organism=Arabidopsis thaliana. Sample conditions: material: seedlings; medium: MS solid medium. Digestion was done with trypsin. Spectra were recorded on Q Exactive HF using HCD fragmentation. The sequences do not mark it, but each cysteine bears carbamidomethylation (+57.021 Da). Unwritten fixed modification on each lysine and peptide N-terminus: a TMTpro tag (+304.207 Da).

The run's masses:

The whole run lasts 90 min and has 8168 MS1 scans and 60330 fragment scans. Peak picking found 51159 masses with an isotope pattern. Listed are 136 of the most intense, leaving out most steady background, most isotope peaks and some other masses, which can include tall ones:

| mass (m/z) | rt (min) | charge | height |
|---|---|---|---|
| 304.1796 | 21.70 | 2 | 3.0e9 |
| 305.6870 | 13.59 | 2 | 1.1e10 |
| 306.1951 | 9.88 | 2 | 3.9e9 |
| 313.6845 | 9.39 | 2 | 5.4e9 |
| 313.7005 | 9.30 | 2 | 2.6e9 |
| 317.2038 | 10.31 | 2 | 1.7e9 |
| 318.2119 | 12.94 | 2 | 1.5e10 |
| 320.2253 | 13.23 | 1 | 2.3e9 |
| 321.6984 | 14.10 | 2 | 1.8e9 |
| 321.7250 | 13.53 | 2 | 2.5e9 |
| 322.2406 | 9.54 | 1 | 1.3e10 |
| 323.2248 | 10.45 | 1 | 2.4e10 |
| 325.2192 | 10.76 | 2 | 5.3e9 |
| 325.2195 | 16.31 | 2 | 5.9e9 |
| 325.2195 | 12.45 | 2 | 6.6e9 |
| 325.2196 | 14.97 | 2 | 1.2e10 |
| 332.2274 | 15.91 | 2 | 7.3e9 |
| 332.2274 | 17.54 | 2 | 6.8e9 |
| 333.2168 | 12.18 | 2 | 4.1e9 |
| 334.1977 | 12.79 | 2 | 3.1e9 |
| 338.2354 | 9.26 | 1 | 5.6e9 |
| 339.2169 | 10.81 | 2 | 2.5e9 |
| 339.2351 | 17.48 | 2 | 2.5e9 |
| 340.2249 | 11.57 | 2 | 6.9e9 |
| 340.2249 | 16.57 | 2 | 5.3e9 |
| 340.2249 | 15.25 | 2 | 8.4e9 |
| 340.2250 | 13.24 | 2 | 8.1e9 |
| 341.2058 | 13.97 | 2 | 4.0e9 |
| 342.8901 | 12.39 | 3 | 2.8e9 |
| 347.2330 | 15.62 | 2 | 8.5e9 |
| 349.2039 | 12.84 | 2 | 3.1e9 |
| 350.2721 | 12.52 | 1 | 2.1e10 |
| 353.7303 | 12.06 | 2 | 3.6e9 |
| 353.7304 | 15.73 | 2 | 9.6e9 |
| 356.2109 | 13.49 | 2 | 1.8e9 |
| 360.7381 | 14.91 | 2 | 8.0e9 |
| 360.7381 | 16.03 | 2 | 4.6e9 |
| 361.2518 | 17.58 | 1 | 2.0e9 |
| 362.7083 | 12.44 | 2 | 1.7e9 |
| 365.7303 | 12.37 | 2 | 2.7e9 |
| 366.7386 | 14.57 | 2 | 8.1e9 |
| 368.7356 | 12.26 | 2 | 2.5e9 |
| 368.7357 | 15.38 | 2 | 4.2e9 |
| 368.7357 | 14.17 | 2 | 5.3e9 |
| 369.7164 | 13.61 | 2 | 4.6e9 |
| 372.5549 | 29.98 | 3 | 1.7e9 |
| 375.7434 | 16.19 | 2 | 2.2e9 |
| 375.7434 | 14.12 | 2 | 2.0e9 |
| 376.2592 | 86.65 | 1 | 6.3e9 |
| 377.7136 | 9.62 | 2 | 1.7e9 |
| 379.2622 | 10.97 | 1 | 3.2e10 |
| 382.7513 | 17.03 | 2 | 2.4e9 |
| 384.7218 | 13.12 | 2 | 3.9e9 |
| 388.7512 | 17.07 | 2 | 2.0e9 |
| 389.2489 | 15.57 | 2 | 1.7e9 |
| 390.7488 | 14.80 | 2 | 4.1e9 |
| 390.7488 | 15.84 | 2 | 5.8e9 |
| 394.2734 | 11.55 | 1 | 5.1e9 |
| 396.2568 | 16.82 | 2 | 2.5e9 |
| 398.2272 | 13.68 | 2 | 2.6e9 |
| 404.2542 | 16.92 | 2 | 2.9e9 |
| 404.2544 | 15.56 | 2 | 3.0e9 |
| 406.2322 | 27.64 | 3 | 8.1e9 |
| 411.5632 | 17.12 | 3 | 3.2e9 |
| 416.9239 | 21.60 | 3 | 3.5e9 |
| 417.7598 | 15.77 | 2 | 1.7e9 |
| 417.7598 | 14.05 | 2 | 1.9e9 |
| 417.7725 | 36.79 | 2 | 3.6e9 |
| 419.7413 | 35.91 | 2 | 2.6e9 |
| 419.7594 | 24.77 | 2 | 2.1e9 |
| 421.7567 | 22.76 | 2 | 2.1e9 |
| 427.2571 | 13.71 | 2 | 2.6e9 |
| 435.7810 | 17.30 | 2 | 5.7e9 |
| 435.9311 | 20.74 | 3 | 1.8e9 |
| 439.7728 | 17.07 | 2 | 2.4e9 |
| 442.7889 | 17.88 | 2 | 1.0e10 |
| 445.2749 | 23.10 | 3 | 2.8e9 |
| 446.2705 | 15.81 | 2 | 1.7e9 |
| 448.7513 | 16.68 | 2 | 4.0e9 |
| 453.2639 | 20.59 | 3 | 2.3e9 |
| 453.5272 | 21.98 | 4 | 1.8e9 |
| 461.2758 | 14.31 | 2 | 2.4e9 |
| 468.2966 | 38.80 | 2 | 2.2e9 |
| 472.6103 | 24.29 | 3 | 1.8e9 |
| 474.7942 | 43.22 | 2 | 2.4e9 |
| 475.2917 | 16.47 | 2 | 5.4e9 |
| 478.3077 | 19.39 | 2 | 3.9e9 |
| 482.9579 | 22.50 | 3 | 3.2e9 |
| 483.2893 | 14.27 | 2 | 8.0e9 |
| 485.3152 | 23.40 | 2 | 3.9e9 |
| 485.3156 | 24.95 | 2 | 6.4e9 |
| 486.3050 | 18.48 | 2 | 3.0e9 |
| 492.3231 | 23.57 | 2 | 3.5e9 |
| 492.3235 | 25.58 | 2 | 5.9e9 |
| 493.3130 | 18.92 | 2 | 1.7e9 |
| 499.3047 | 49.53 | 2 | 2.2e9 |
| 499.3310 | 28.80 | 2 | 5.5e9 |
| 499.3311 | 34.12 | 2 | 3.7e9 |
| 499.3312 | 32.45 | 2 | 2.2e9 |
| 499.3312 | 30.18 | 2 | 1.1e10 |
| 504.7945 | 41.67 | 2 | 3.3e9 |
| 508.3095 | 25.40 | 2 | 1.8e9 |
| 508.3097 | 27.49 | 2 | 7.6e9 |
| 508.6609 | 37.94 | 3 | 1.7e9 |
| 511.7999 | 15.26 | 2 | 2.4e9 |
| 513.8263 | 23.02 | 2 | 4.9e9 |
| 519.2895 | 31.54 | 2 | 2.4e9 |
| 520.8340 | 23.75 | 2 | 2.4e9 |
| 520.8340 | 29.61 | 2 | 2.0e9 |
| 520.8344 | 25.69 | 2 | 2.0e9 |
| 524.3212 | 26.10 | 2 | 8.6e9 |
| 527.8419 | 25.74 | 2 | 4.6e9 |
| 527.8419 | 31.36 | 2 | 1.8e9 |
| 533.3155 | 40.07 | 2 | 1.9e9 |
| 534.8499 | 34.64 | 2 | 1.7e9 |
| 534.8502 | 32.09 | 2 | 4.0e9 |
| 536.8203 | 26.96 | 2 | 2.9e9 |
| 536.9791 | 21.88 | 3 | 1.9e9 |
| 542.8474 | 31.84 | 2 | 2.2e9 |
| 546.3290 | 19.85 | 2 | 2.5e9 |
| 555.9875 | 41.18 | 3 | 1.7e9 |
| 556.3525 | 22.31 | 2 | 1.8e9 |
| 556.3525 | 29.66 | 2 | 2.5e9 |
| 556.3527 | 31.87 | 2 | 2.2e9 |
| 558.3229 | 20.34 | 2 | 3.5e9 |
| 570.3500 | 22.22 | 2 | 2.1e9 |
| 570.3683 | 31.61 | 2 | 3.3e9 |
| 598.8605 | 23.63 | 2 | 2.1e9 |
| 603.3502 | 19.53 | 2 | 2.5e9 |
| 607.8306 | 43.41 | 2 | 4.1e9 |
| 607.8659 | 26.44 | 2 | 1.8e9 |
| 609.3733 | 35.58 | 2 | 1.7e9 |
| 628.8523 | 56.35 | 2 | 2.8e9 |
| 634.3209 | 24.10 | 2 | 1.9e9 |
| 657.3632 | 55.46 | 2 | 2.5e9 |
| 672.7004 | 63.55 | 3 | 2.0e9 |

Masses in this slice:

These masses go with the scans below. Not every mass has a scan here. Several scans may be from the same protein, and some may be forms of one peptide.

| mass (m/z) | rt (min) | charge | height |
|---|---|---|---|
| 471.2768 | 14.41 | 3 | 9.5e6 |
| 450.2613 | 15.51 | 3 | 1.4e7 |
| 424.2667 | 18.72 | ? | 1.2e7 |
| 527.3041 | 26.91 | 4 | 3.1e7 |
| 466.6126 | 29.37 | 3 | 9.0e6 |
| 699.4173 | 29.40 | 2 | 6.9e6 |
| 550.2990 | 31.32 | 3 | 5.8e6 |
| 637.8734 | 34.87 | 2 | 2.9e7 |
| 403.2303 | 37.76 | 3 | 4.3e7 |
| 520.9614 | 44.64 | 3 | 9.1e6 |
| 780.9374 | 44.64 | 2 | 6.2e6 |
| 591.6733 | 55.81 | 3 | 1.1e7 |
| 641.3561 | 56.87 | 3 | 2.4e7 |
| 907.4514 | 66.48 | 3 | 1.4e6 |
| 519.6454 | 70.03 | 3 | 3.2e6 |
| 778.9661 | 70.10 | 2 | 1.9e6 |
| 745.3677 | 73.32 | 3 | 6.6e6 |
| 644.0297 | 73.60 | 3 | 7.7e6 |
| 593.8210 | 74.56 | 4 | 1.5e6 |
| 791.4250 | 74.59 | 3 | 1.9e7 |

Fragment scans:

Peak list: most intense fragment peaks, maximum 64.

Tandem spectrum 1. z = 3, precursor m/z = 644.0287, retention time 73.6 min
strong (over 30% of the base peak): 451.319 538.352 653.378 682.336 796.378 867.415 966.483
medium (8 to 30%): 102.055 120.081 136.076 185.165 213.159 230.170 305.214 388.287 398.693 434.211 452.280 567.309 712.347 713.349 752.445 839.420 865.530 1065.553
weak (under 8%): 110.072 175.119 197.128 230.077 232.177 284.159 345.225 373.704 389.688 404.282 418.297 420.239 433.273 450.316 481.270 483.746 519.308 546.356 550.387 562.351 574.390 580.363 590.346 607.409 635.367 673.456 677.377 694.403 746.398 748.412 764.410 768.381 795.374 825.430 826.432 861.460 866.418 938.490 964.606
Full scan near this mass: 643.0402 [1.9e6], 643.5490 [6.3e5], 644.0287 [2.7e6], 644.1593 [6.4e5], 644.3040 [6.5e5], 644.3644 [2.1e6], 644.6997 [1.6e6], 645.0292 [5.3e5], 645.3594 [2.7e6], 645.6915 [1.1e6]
Shortlist:
#1 FDDNAVVLVDSK - 99%
What each peak is:
451.319,y1 +K
538.352,y2 +S
653.378,y3 +D
752.445,y4 +V
865.530,y5 +L
433.273,y5(2+)
964.606,y6 +V
452.280,b1 +F
567.309,b2 +D
682.336,b3 +D
796.378,b4 +N
867.415,b5 +A
966.483,b6 +V
1065.553,b7 +V
635.367,y3-H2O
768.381,a4
839.420,a5
938.490,a6
185.165,int(VL-CO)
213.159,int(VL)
230.077,int(DN)
120.081,imm F
305.214,tag ion

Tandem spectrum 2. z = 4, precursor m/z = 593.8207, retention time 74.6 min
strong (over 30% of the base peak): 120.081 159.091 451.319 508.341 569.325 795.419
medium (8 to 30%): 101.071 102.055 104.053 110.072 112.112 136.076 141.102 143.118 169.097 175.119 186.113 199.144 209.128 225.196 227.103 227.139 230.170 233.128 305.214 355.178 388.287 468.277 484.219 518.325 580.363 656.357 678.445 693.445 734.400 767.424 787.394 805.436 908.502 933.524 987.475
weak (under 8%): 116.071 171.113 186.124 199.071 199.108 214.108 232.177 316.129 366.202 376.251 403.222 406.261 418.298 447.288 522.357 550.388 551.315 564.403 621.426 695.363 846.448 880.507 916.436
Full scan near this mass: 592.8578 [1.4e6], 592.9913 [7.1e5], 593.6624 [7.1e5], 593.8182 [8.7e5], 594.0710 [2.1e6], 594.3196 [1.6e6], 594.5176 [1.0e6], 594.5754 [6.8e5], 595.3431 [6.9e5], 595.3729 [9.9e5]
Shortlist:
#1 YTPEIPAWESSEGLGK - 99%
What each peak is:
451.319,y1 +K
508.341,y2 +G
621.426,y3 +L
678.445,y4 +G
468.277,b1 +Y
569.325,b2 +T
795.419,b4 +PE
908.502,b5 +I
551.315,b2-H2O
767.424,a4
880.507,a5
141.102,int(PA-CO)
143.118,int(GL-CO)
169.097,int(PA)
171.113,int(GL)
199.108,int(TP)
227.103,int(PE)
316.129,int(WE)
355.178,int(PAW)
484.219,int(PAWE)
102.055,imm E
136.076,imm Y
159.091,imm W
305.214,tag ion

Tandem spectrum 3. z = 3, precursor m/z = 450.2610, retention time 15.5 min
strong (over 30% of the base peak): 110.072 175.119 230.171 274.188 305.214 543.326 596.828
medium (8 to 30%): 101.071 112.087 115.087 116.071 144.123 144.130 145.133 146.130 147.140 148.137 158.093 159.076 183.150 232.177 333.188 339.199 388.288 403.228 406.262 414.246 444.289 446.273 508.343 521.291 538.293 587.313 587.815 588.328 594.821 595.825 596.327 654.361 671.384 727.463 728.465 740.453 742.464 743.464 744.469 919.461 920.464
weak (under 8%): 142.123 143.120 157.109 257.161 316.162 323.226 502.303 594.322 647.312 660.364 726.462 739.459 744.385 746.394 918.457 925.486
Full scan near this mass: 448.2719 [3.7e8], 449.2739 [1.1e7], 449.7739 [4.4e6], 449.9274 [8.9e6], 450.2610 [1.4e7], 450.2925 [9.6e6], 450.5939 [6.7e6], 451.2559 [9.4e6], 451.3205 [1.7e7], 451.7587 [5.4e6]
Shortlist:
#1 TDRQPIGTR via the M+1 peak - 99%
What each peak is:
175.119,y1 +R
333.188,y3 +GT
446.273,y4 +I
543.326,y5 +P
671.384,y6 +Q
414.246,y7(2+) +R
406.262,b1 +T
521.291,b2 +D
339.199,b3(2+) +R
403.228,b4(2+) +Q
157.109,y1-H2O
158.093,y1-NH3
316.162,y3-NH3
654.361,y6-NH3
925.486,y8-NH3
660.364,b3-NH3
101.071,imm Q
112.087,imm R-NH3
305.214,tag ion

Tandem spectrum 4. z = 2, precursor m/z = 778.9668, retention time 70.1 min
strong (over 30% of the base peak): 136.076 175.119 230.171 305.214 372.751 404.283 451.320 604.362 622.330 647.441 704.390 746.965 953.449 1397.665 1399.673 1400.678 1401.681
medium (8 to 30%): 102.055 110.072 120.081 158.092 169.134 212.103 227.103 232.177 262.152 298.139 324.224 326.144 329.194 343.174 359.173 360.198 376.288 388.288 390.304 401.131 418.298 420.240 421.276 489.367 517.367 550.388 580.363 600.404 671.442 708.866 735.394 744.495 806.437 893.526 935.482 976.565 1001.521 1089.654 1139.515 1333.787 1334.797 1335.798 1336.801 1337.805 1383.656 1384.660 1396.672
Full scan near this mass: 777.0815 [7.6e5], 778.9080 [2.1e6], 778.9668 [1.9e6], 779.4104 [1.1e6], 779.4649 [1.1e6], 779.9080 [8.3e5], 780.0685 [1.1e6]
Shortlist:
#1 VIM[Oxidation]ALEEK - 98%
What each peak is:
451.320,y1 +K
580.363,y2 +E
893.526,y5 +ALE
404.283,b1 +V
517.367,b2 +I
976.565,y6-CH4SO
1089.654,y7-CH4SO
600.404,b3-CH4SO
671.442,b4-CH4SO
376.288,a1
489.367,a2
746.965,prec-CH4SO(2+)
102.055,imm E
305.214,tag ion
Probable second peptide in the scan: LADMAEYVGQR [z=2] - y1 175.119, y3 360.198, b3 604.362, y5 622.330, b5 806.437, b6 935.482, y8 953.449, y10 1139.515

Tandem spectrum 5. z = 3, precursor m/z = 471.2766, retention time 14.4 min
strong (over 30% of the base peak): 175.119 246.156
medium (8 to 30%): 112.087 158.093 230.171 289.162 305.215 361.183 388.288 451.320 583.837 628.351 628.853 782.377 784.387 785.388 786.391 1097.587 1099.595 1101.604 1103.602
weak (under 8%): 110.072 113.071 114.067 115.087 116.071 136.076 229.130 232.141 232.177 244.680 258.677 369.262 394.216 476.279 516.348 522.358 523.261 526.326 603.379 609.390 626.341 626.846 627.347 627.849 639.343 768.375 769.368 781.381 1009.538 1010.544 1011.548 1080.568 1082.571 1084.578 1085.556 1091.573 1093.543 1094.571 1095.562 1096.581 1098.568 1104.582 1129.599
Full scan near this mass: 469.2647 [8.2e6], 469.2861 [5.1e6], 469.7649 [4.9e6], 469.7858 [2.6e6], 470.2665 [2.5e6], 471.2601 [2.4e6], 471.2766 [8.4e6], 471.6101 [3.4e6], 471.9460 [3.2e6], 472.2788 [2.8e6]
Shortlist:
#1 KQADDAR - 95%
What each peak is:
175.119,y1 +R
246.156,y2 +A
361.183,y3 +D
369.262,b1(2+) +K
526.326,b4(2+) +QAD
583.837,b5(2+) +D
158.093,y1-NH3
229.130,y2-NH3
112.087,imm R-NH3
305.215,tag ion

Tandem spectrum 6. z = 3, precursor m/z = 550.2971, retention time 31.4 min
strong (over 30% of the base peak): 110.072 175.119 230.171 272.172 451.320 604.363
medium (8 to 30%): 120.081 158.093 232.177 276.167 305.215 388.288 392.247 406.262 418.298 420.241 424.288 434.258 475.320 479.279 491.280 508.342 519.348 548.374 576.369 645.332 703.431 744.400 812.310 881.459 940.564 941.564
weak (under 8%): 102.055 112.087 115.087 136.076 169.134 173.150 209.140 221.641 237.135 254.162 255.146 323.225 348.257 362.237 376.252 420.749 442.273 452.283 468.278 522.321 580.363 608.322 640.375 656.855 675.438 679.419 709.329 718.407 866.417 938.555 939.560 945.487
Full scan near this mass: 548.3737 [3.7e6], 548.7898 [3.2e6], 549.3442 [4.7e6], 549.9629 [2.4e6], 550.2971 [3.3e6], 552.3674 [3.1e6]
Shortlist:
#1 EGLVHVSQM[Oxidation]ATR via the M+1 peak - 98%
What each peak is:
175.119,y1 +R
276.167,y2 +T
709.329,y6
434.258,b1 +E
491.280,b2 +G
604.363,b3 +L
703.431,b4 +V
420.749,b5(2+) +H
939.560,b6 +V
158.093,y1-NH3
645.332,y6-CH4SO
744.400,y7-CH4SO
881.459,y8-CH4SO
406.262,a1
576.369,a3
675.438,a4
102.055,imm E
110.072,imm H
112.087,imm R-NH3
305.215,tag ion
940.564,b6+i

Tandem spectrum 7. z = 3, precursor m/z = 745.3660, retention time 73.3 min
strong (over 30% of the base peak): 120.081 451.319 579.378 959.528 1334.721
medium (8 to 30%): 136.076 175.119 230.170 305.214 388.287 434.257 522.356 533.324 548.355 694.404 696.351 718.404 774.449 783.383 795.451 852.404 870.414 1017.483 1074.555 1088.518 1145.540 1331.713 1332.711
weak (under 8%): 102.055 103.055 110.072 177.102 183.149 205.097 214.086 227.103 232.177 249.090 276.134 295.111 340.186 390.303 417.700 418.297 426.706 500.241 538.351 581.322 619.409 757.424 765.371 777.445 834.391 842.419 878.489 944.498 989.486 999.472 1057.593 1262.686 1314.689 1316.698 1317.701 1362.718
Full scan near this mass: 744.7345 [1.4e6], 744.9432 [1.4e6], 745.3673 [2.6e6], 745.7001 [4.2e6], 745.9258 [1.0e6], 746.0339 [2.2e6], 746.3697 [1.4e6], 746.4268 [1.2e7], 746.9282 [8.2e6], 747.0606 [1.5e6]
Shortlist:
#1 EFDSSFAGFM[Oxidation]TDGAK - 99%
What each peak is:
451.319,y1 +K
522.356,y2 +A
579.378,y3 +G
694.404,y4 +D
795.451,y5 +T
434.257,b1 +E
581.322,b2 +F
696.351,b3 +D
783.383,b4 +S
870.414,b5 +S
1017.483,b6 +F
1088.518,b7 +A
1145.540,b8 +G
777.445,y5-H2O
878.489,y6-CH4SO
765.371,b4-H2O
852.404,b5-H2O
999.472,b6-H2O
842.419,a5
989.486,a6
177.102,int(GF-CO)
205.097,int(GF)
249.090,int(M[Oxidation]T)
276.134,int(FAG)
295.111,int(FM[Oxidation])
102.055,imm E
120.081,imm F
305.214,tag ion

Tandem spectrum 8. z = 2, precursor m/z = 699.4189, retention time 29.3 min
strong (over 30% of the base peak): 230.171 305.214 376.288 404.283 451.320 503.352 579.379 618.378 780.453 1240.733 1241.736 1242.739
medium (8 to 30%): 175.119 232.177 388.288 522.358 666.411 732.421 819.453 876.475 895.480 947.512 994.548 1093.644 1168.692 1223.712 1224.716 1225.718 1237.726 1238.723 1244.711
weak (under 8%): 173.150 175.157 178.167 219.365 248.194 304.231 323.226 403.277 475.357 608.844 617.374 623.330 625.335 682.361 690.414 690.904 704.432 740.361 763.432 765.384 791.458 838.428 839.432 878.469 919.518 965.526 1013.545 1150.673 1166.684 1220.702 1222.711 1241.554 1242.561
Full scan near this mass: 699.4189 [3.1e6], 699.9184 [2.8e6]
Shortlist:
#1 VVDNSGAK - 99%
What each peak is:
451.320,y1 +K
522.358,y2 +A
579.379,y3 +G
666.411,y4 +S
780.453,y5 +N
895.480,y6 +D
994.548,y7 +V
404.283,b1 +V
503.352,b2 +V
618.378,b3 +D
732.421,b4 +N
819.453,b5 +S
876.475,b6 +G
947.512,b7 +A
763.432,y5-NH3
376.288,a1
475.357,a2
791.458,a5
919.518,a7
690.414,prec-H2O(2+)
690.904,prec-NH3(2+)
305.214,tag ion

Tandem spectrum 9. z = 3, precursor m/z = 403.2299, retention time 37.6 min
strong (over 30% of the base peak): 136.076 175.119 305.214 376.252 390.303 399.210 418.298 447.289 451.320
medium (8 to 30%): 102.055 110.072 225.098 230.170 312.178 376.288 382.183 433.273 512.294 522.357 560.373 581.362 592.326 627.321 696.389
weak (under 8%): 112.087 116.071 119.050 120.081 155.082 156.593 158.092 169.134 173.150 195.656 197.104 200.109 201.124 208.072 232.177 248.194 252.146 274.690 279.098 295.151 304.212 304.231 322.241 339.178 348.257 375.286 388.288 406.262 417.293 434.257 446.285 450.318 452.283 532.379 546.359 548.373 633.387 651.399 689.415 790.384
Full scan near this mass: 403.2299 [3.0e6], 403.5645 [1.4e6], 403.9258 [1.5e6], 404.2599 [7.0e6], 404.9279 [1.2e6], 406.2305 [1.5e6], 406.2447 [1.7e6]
Shortlist:
#1 IYDISHR - 99%
What each peak is:
175.119,y1 +R
312.178,y2 +H
156.593,y2(2+)
399.210,y3 +S
200.109,y3(2+)
512.294,y4 +I
627.321,y5 +D
790.384,y6 +Y
418.298,b1 +I
581.362,b2 +Y
696.389,b3 +D
158.092,y1-NH3
295.151,y2-NH3
382.183,y3-NH3
390.303,a1
197.104,int(SH-CO)
201.124,int(IS)
225.098,int(SH)
279.098,int(YD)
110.072,imm H
112.087,imm R-NH3
136.076,imm Y
305.214,tag ion

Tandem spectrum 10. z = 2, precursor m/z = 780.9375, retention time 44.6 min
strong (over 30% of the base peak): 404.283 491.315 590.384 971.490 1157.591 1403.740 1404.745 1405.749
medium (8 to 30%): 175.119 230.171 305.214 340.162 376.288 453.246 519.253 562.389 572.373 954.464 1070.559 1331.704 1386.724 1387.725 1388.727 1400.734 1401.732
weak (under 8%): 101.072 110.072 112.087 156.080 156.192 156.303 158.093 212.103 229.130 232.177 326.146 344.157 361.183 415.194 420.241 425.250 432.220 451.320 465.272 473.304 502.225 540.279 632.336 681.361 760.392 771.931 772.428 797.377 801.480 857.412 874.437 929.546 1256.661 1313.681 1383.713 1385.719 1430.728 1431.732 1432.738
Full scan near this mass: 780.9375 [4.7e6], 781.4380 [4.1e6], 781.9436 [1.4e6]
Shortlist:
#1 VSVPNQISAGER - 99%
What each peak is:
175.119,y1 +R
361.183,y3 +GE
432.220,y4 +A
519.253,y5 +S
632.336,y6 +I
760.392,y7 +Q
874.437,y8 +N
971.490,y9 +P
1070.559,y10 +V
1157.591,y11 +S
404.283,b1 +V
491.315,b2 +S
590.384,b3 +V
801.480,b5 +PN
929.546,b6 +Q
158.093,y1-NH3
344.157,y3-NH3
415.194,y4-NH3
502.225,y5-NH3
857.412,y8-NH3
954.464,y9-NH3
473.304,b2-H2O
572.373,b3-H2O
376.288,a1
562.389,a3
771.931,prec-H2O(2+)
772.428,prec-NH3(2+)
212.103,int(PN)
340.162,int(PNQ)
453.246,int(PNQI)
540.279,int(PNQIS)
101.072,imm Q
112.087,imm R-NH3
305.214,tag ion

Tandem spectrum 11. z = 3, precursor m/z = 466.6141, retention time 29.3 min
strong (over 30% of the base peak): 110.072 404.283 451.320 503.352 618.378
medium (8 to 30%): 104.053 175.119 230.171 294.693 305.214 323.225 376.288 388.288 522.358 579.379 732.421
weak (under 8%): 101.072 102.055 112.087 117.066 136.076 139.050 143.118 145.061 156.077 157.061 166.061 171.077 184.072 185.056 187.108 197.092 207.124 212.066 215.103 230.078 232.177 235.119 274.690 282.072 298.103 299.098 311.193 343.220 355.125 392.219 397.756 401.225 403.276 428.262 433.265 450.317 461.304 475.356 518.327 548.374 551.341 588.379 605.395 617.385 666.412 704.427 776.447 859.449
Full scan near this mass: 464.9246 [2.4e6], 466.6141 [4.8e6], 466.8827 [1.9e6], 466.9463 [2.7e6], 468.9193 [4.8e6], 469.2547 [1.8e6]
Same neutral mass as scan 8, in a different charge state and at about the same time. Shared peaks include that scan's b1, b2, b3, b4, y1, y2, y3 and y4.
Shortlist:
#1 VVDNSGAK - 99%
What each peak is:
451.320,y1 +K
522.358,y2 +A
579.379,y3 +G
666.412,y4 +S
404.283,b1 +V
503.352,b2 +V
618.378,b3 +D
732.421,b4 +N
859.449,b6-NH3
376.288,a1
475.356,a2
704.427,a4
117.066,int(SG-CO)
145.061,int(SG)
187.108,int(VD-CO)
215.103,int(VD)
230.078,int(DN)
305.214,tag ion

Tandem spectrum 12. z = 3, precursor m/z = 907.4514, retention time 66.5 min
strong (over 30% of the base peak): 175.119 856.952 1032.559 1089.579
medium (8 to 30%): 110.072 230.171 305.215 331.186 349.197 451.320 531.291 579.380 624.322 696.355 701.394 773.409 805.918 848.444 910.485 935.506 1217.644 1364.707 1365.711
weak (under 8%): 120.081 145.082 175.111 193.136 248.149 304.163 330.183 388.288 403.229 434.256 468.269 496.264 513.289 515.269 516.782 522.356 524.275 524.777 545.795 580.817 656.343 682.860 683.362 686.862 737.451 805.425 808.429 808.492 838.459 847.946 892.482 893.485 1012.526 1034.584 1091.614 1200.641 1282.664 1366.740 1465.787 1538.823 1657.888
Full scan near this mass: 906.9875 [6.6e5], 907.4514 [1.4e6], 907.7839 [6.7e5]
Shortlist:
#1 EFDLTHLETCEACAGTGAK via the M+2 peak - 99%
What each peak is:
451.320,y1 +K
522.356,y2 +A
579.380,y3 +G
737.451,y5 +GT
808.492,y6 +A
434.256,b1 +E
696.355,b3 +FD
910.485,b5 +LT
524.275,b6(2+) +H
580.817,b7(2+) +L
892.482,b5-H2O
515.269,b6-H2O(2+)
686.862,b9-H2O(2+)
110.072,imm H
120.081,imm F
305.215,tag ion
524.777,b6(2+)+i
893.485,b5-H2O+i

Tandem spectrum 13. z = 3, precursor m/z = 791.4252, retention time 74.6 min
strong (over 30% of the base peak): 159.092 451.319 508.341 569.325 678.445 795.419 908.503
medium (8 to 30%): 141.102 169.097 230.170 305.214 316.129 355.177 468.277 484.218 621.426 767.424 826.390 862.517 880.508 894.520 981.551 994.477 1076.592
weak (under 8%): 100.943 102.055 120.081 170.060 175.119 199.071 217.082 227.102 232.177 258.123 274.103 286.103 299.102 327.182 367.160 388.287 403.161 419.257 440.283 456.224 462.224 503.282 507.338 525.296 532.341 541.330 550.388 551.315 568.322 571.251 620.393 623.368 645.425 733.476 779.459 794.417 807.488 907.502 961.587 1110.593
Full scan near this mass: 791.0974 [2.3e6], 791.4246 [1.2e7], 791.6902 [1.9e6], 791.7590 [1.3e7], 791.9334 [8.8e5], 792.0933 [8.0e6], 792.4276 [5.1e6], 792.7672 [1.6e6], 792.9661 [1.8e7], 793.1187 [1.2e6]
Same neutral mass as scan 2, in a different charge state and at about the same time. Shared peaks include scan 2's b1, b2, b4, b5, y1, y2, y3 and y4.
Shortlist:
#1 YTPEIPAWESSEGLGK - 99%
What each peak is:
451.319,y1 +K
508.341,y2 +G
621.426,y3 +L
678.445,y4 +G
807.488,y5 +E
894.520,y6 +S
981.551,y7 +S
1110.593,y8 +E
468.277,b1 +Y
569.325,b2 +T
795.419,b4 +PE
908.503,b5 +I
1076.592,b7 +PA
551.315,b2-H2O
440.283,a1
541.330,a2
767.424,a4
880.508,a5
141.102,int(PA-CO)
169.097,int(PA)
199.071,int(ES-H2O)
217.082,int(ES)
227.102,int(PE)
258.123,int(AW)
274.103,int(SEG)
316.129,int(WE)
355.177,int(PAW)
403.161,int(WES)
484.218,int(PAWE)
571.251,int(PAWES)
102.055,imm E
159.092,imm W
305.214,tag ion

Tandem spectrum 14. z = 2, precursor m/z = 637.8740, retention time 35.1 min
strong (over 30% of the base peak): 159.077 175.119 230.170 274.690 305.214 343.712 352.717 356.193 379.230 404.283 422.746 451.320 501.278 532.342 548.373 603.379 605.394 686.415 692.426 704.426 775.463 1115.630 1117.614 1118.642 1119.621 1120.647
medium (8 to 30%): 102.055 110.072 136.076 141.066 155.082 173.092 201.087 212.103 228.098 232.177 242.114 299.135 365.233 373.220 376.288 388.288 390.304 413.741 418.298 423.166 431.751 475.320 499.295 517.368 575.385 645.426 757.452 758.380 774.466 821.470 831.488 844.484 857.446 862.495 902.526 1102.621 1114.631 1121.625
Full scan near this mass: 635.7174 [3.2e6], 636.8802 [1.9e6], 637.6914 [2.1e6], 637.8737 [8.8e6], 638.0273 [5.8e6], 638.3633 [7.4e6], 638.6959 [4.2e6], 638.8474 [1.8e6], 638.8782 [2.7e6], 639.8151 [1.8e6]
Shortlist:
#1 LVGAEGAPTR - 90%
What each peak is:
175.119,y1 +R
373.220,y3 +PT
501.278,y5 +GA
758.380,y8 +GAE
857.446,y9 +V
418.298,b1 +L
517.368,b2 +V
645.426,b4 +GA
774.466,b5 +E
831.488,b6 +G
902.526,b7 +A
356.193,y3-NH3
390.304,a1
102.055,imm E
305.214,tag ion
Probable second peptide in the scan: VAGATASASAESGPK [z=3] - y1 451.320, b2 475.320, b3 532.342, y2 548.373, b4 603.379, y3 605.394, y4 692.426, b5 704.426, b6 775.463, y5 821.470, b7 862.495

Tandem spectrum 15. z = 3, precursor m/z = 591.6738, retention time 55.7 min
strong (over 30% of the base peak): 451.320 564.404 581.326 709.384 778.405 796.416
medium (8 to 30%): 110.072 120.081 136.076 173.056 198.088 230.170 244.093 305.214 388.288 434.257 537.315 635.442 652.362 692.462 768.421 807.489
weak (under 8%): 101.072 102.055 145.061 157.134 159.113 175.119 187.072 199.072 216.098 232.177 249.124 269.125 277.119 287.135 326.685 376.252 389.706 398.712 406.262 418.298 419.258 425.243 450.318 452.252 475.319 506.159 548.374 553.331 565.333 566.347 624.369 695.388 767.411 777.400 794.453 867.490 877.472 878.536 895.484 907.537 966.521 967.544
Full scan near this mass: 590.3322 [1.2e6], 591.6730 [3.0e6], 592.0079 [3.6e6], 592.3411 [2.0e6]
Shortlist:
#1 EFAGSVAN[Deamidated]GALK - 90%
What each peak is:
451.320,y1 +K
564.404,y2 +L
635.442,y3 +A
692.462,y4 +G
807.489,y5 +N[Deamidated]
434.257,b1 +E
581.326,b2 +F
652.362,b3 +A
709.384,b4 +G
796.416,b5 +S
895.484,b6 +V
966.521,b7 +A
778.405,b5-H2O
877.472,b6-H2O
406.262,a1
553.331,a2
624.369,a3
768.421,a5
867.490,a6
145.061,int(GS)
173.056,int(N[Deamidated]G)
187.072,int(AN[Deamidated])
198.088,int(AGS-H2O)
216.098,int(AGS)
244.093,int(AN[Deamidated]G)
102.055,imm E
120.081,imm F
305.214,tag ion

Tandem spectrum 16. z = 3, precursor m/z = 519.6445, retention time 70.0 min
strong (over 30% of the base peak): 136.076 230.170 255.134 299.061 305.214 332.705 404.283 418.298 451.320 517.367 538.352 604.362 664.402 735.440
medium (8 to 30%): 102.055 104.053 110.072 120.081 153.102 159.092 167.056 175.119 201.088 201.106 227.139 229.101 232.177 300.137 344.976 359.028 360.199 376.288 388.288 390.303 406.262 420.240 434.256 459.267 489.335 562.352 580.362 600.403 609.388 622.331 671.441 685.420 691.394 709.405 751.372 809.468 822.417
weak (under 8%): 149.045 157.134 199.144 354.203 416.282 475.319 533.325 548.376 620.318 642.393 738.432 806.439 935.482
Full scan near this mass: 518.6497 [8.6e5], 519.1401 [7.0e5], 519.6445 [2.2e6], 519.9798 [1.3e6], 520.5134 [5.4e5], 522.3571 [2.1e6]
Same neutral mass as scan 4, in a different charge state and at about the same time. Shared peaks include scan 4's b1, b2, y1 and y2.
Shortlist:
#1 VIM[Oxidation]ALEEK - 99%
What each peak is:
451.320,y1 +K
580.362,y2 +E
709.405,y3 +E
404.283,b1 +V
517.367,b2 +I
664.402,b3 +M[Oxidation]
735.440,b4 +A
562.352,y2-H2O
691.394,y3-H2O
600.403,b3-CH4SO
671.441,b4-CH4SO
376.288,a1
102.055,imm E
104.053,imm M
305.214,tag ion
Probable second peptide in the scan: LADMAEYVGQR [z=3] - y1 175.119, y3 360.199, y4 459.267, b2 489.335, b3 604.362, y5 622.331, y6 751.372, b5 806.439, b6 935.482

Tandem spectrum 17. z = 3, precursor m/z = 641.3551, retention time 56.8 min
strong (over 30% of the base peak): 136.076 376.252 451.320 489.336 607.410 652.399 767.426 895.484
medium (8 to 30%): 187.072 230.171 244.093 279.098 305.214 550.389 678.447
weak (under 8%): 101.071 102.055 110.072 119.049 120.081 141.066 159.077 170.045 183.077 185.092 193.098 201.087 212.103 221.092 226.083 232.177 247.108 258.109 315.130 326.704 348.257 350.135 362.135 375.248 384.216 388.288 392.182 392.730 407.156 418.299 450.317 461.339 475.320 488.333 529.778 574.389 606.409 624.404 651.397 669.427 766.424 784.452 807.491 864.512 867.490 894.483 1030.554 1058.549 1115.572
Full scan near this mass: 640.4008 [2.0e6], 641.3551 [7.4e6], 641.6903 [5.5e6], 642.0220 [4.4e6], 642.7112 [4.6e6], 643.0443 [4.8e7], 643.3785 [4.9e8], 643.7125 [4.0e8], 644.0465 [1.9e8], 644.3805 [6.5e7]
Shortlist:
#1 ALYDQYGEAGVK - 99%
What each peak is:
451.320,y1 +K
550.389,y2 +V
607.410,y3 +G
678.447,y4 +A
807.491,y5 +E
864.512,y6 +G
376.252,b1 +A
489.336,b2 +L
652.399,b3 +Y
767.426,b4 +D
895.484,b5 +Q
1058.549,b6 +Y
1115.572,b7 +G
348.257,a1
461.339,a2
624.404,a3
867.490,a5
1030.554,a6
159.077,int(GE-CO)
183.077,int(EA-H2O)
187.072,int(GE)
193.098,int(YG-CO)
201.087,int(EA)
221.092,int(YG)
244.093,int(DQ)
258.109,int(GEA)
279.098,int(YD)
315.130,int(GEAG)
350.135,int(YGE)
392.182,int(LYD)
407.156,int(YDQ)
101.071,imm Q
102.055,imm E
136.076,imm Y
305.214,tag ion

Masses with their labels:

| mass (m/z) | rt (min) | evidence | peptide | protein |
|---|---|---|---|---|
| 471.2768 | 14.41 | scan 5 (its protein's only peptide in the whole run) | KQADDAR | ABC1K7 (rests on one peptide) |
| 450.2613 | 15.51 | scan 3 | TDRQPIGTR via the M+1 peak | HLP |
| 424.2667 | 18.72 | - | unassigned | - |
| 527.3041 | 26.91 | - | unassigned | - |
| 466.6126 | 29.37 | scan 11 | VVDNSGAK | HLP |
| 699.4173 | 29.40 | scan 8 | VVDNSGAK | HLP |
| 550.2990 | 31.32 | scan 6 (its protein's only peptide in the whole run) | EGLVHVSQM[Oxidation]ATR via the M+1 peak | At3g26560 (rests on one peptide) |
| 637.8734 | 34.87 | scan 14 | LVGAEGAPTR | CYCLASE1 (or a close relative) |
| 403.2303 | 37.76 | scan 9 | IYDISHR | CYCLASE1 (or a close relative) |
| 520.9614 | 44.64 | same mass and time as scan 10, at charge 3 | VSVPNQISAGER | hypothetical protein (A0A7G2E8T0) |
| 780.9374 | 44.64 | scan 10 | VSVPNQISAGER | hypothetical protein (A0A7G2E8T0) |
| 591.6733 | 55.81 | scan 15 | EFAGSVAN[Deamidated]GALK | hypothetical protein (A0A7G2E8T0) |
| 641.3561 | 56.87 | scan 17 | ALYDQYGEAGVK | hypothetical protein (A0A7G2E8T0) |
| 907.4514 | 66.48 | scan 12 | EFDLTHLETCEACAGTGAK via the M+2 peak | hypothetical protein (A0A7G2E8T0) |
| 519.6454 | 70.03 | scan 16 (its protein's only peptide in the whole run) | VIM[Oxidation]ALEEK | GSTU27 (rests on one peptide) |
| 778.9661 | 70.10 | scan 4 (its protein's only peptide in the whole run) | VIM[Oxidation]ALEEK | GSTU27 (rests on one peptide) |
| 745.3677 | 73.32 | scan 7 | EFDSSFAGFM[Oxidation]TDGAK | CYCLASE1 |
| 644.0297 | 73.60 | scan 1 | FDDNAVVLVDSK | HLP |
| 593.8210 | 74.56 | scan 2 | YTPEIPAWESSEGLGK | CYCLASE1 |
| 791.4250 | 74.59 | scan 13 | YTPEIPAWESSEGLGK | CYCLASE1 |

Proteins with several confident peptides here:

- Scans 1, 3, 8 and 11: 3 peptides of Large ribosomal subunit protein uL14mz (HLP, Q93Z17). These scans cover residues 56-63, 123-134 and 140-148 of its 173 residues.
- Scans 2, 7, 9, 13 and 14: 4 peptides of Cyclase-like protein 1 (CYCLASE1, Q93V74). These scans cover residues 40-62, 165-179 and 241-250 of its 255 residues. 2 of the peptides could also come from a close relative.
- Scans 10, 12, 15 and 17: 4 peptides of hypothetical protein (AT9943_LOCUS5972, A0A7G2E8T0). These scans cover residues 138-149, 218-236, 415-426 and 488-499 of its 505 residues.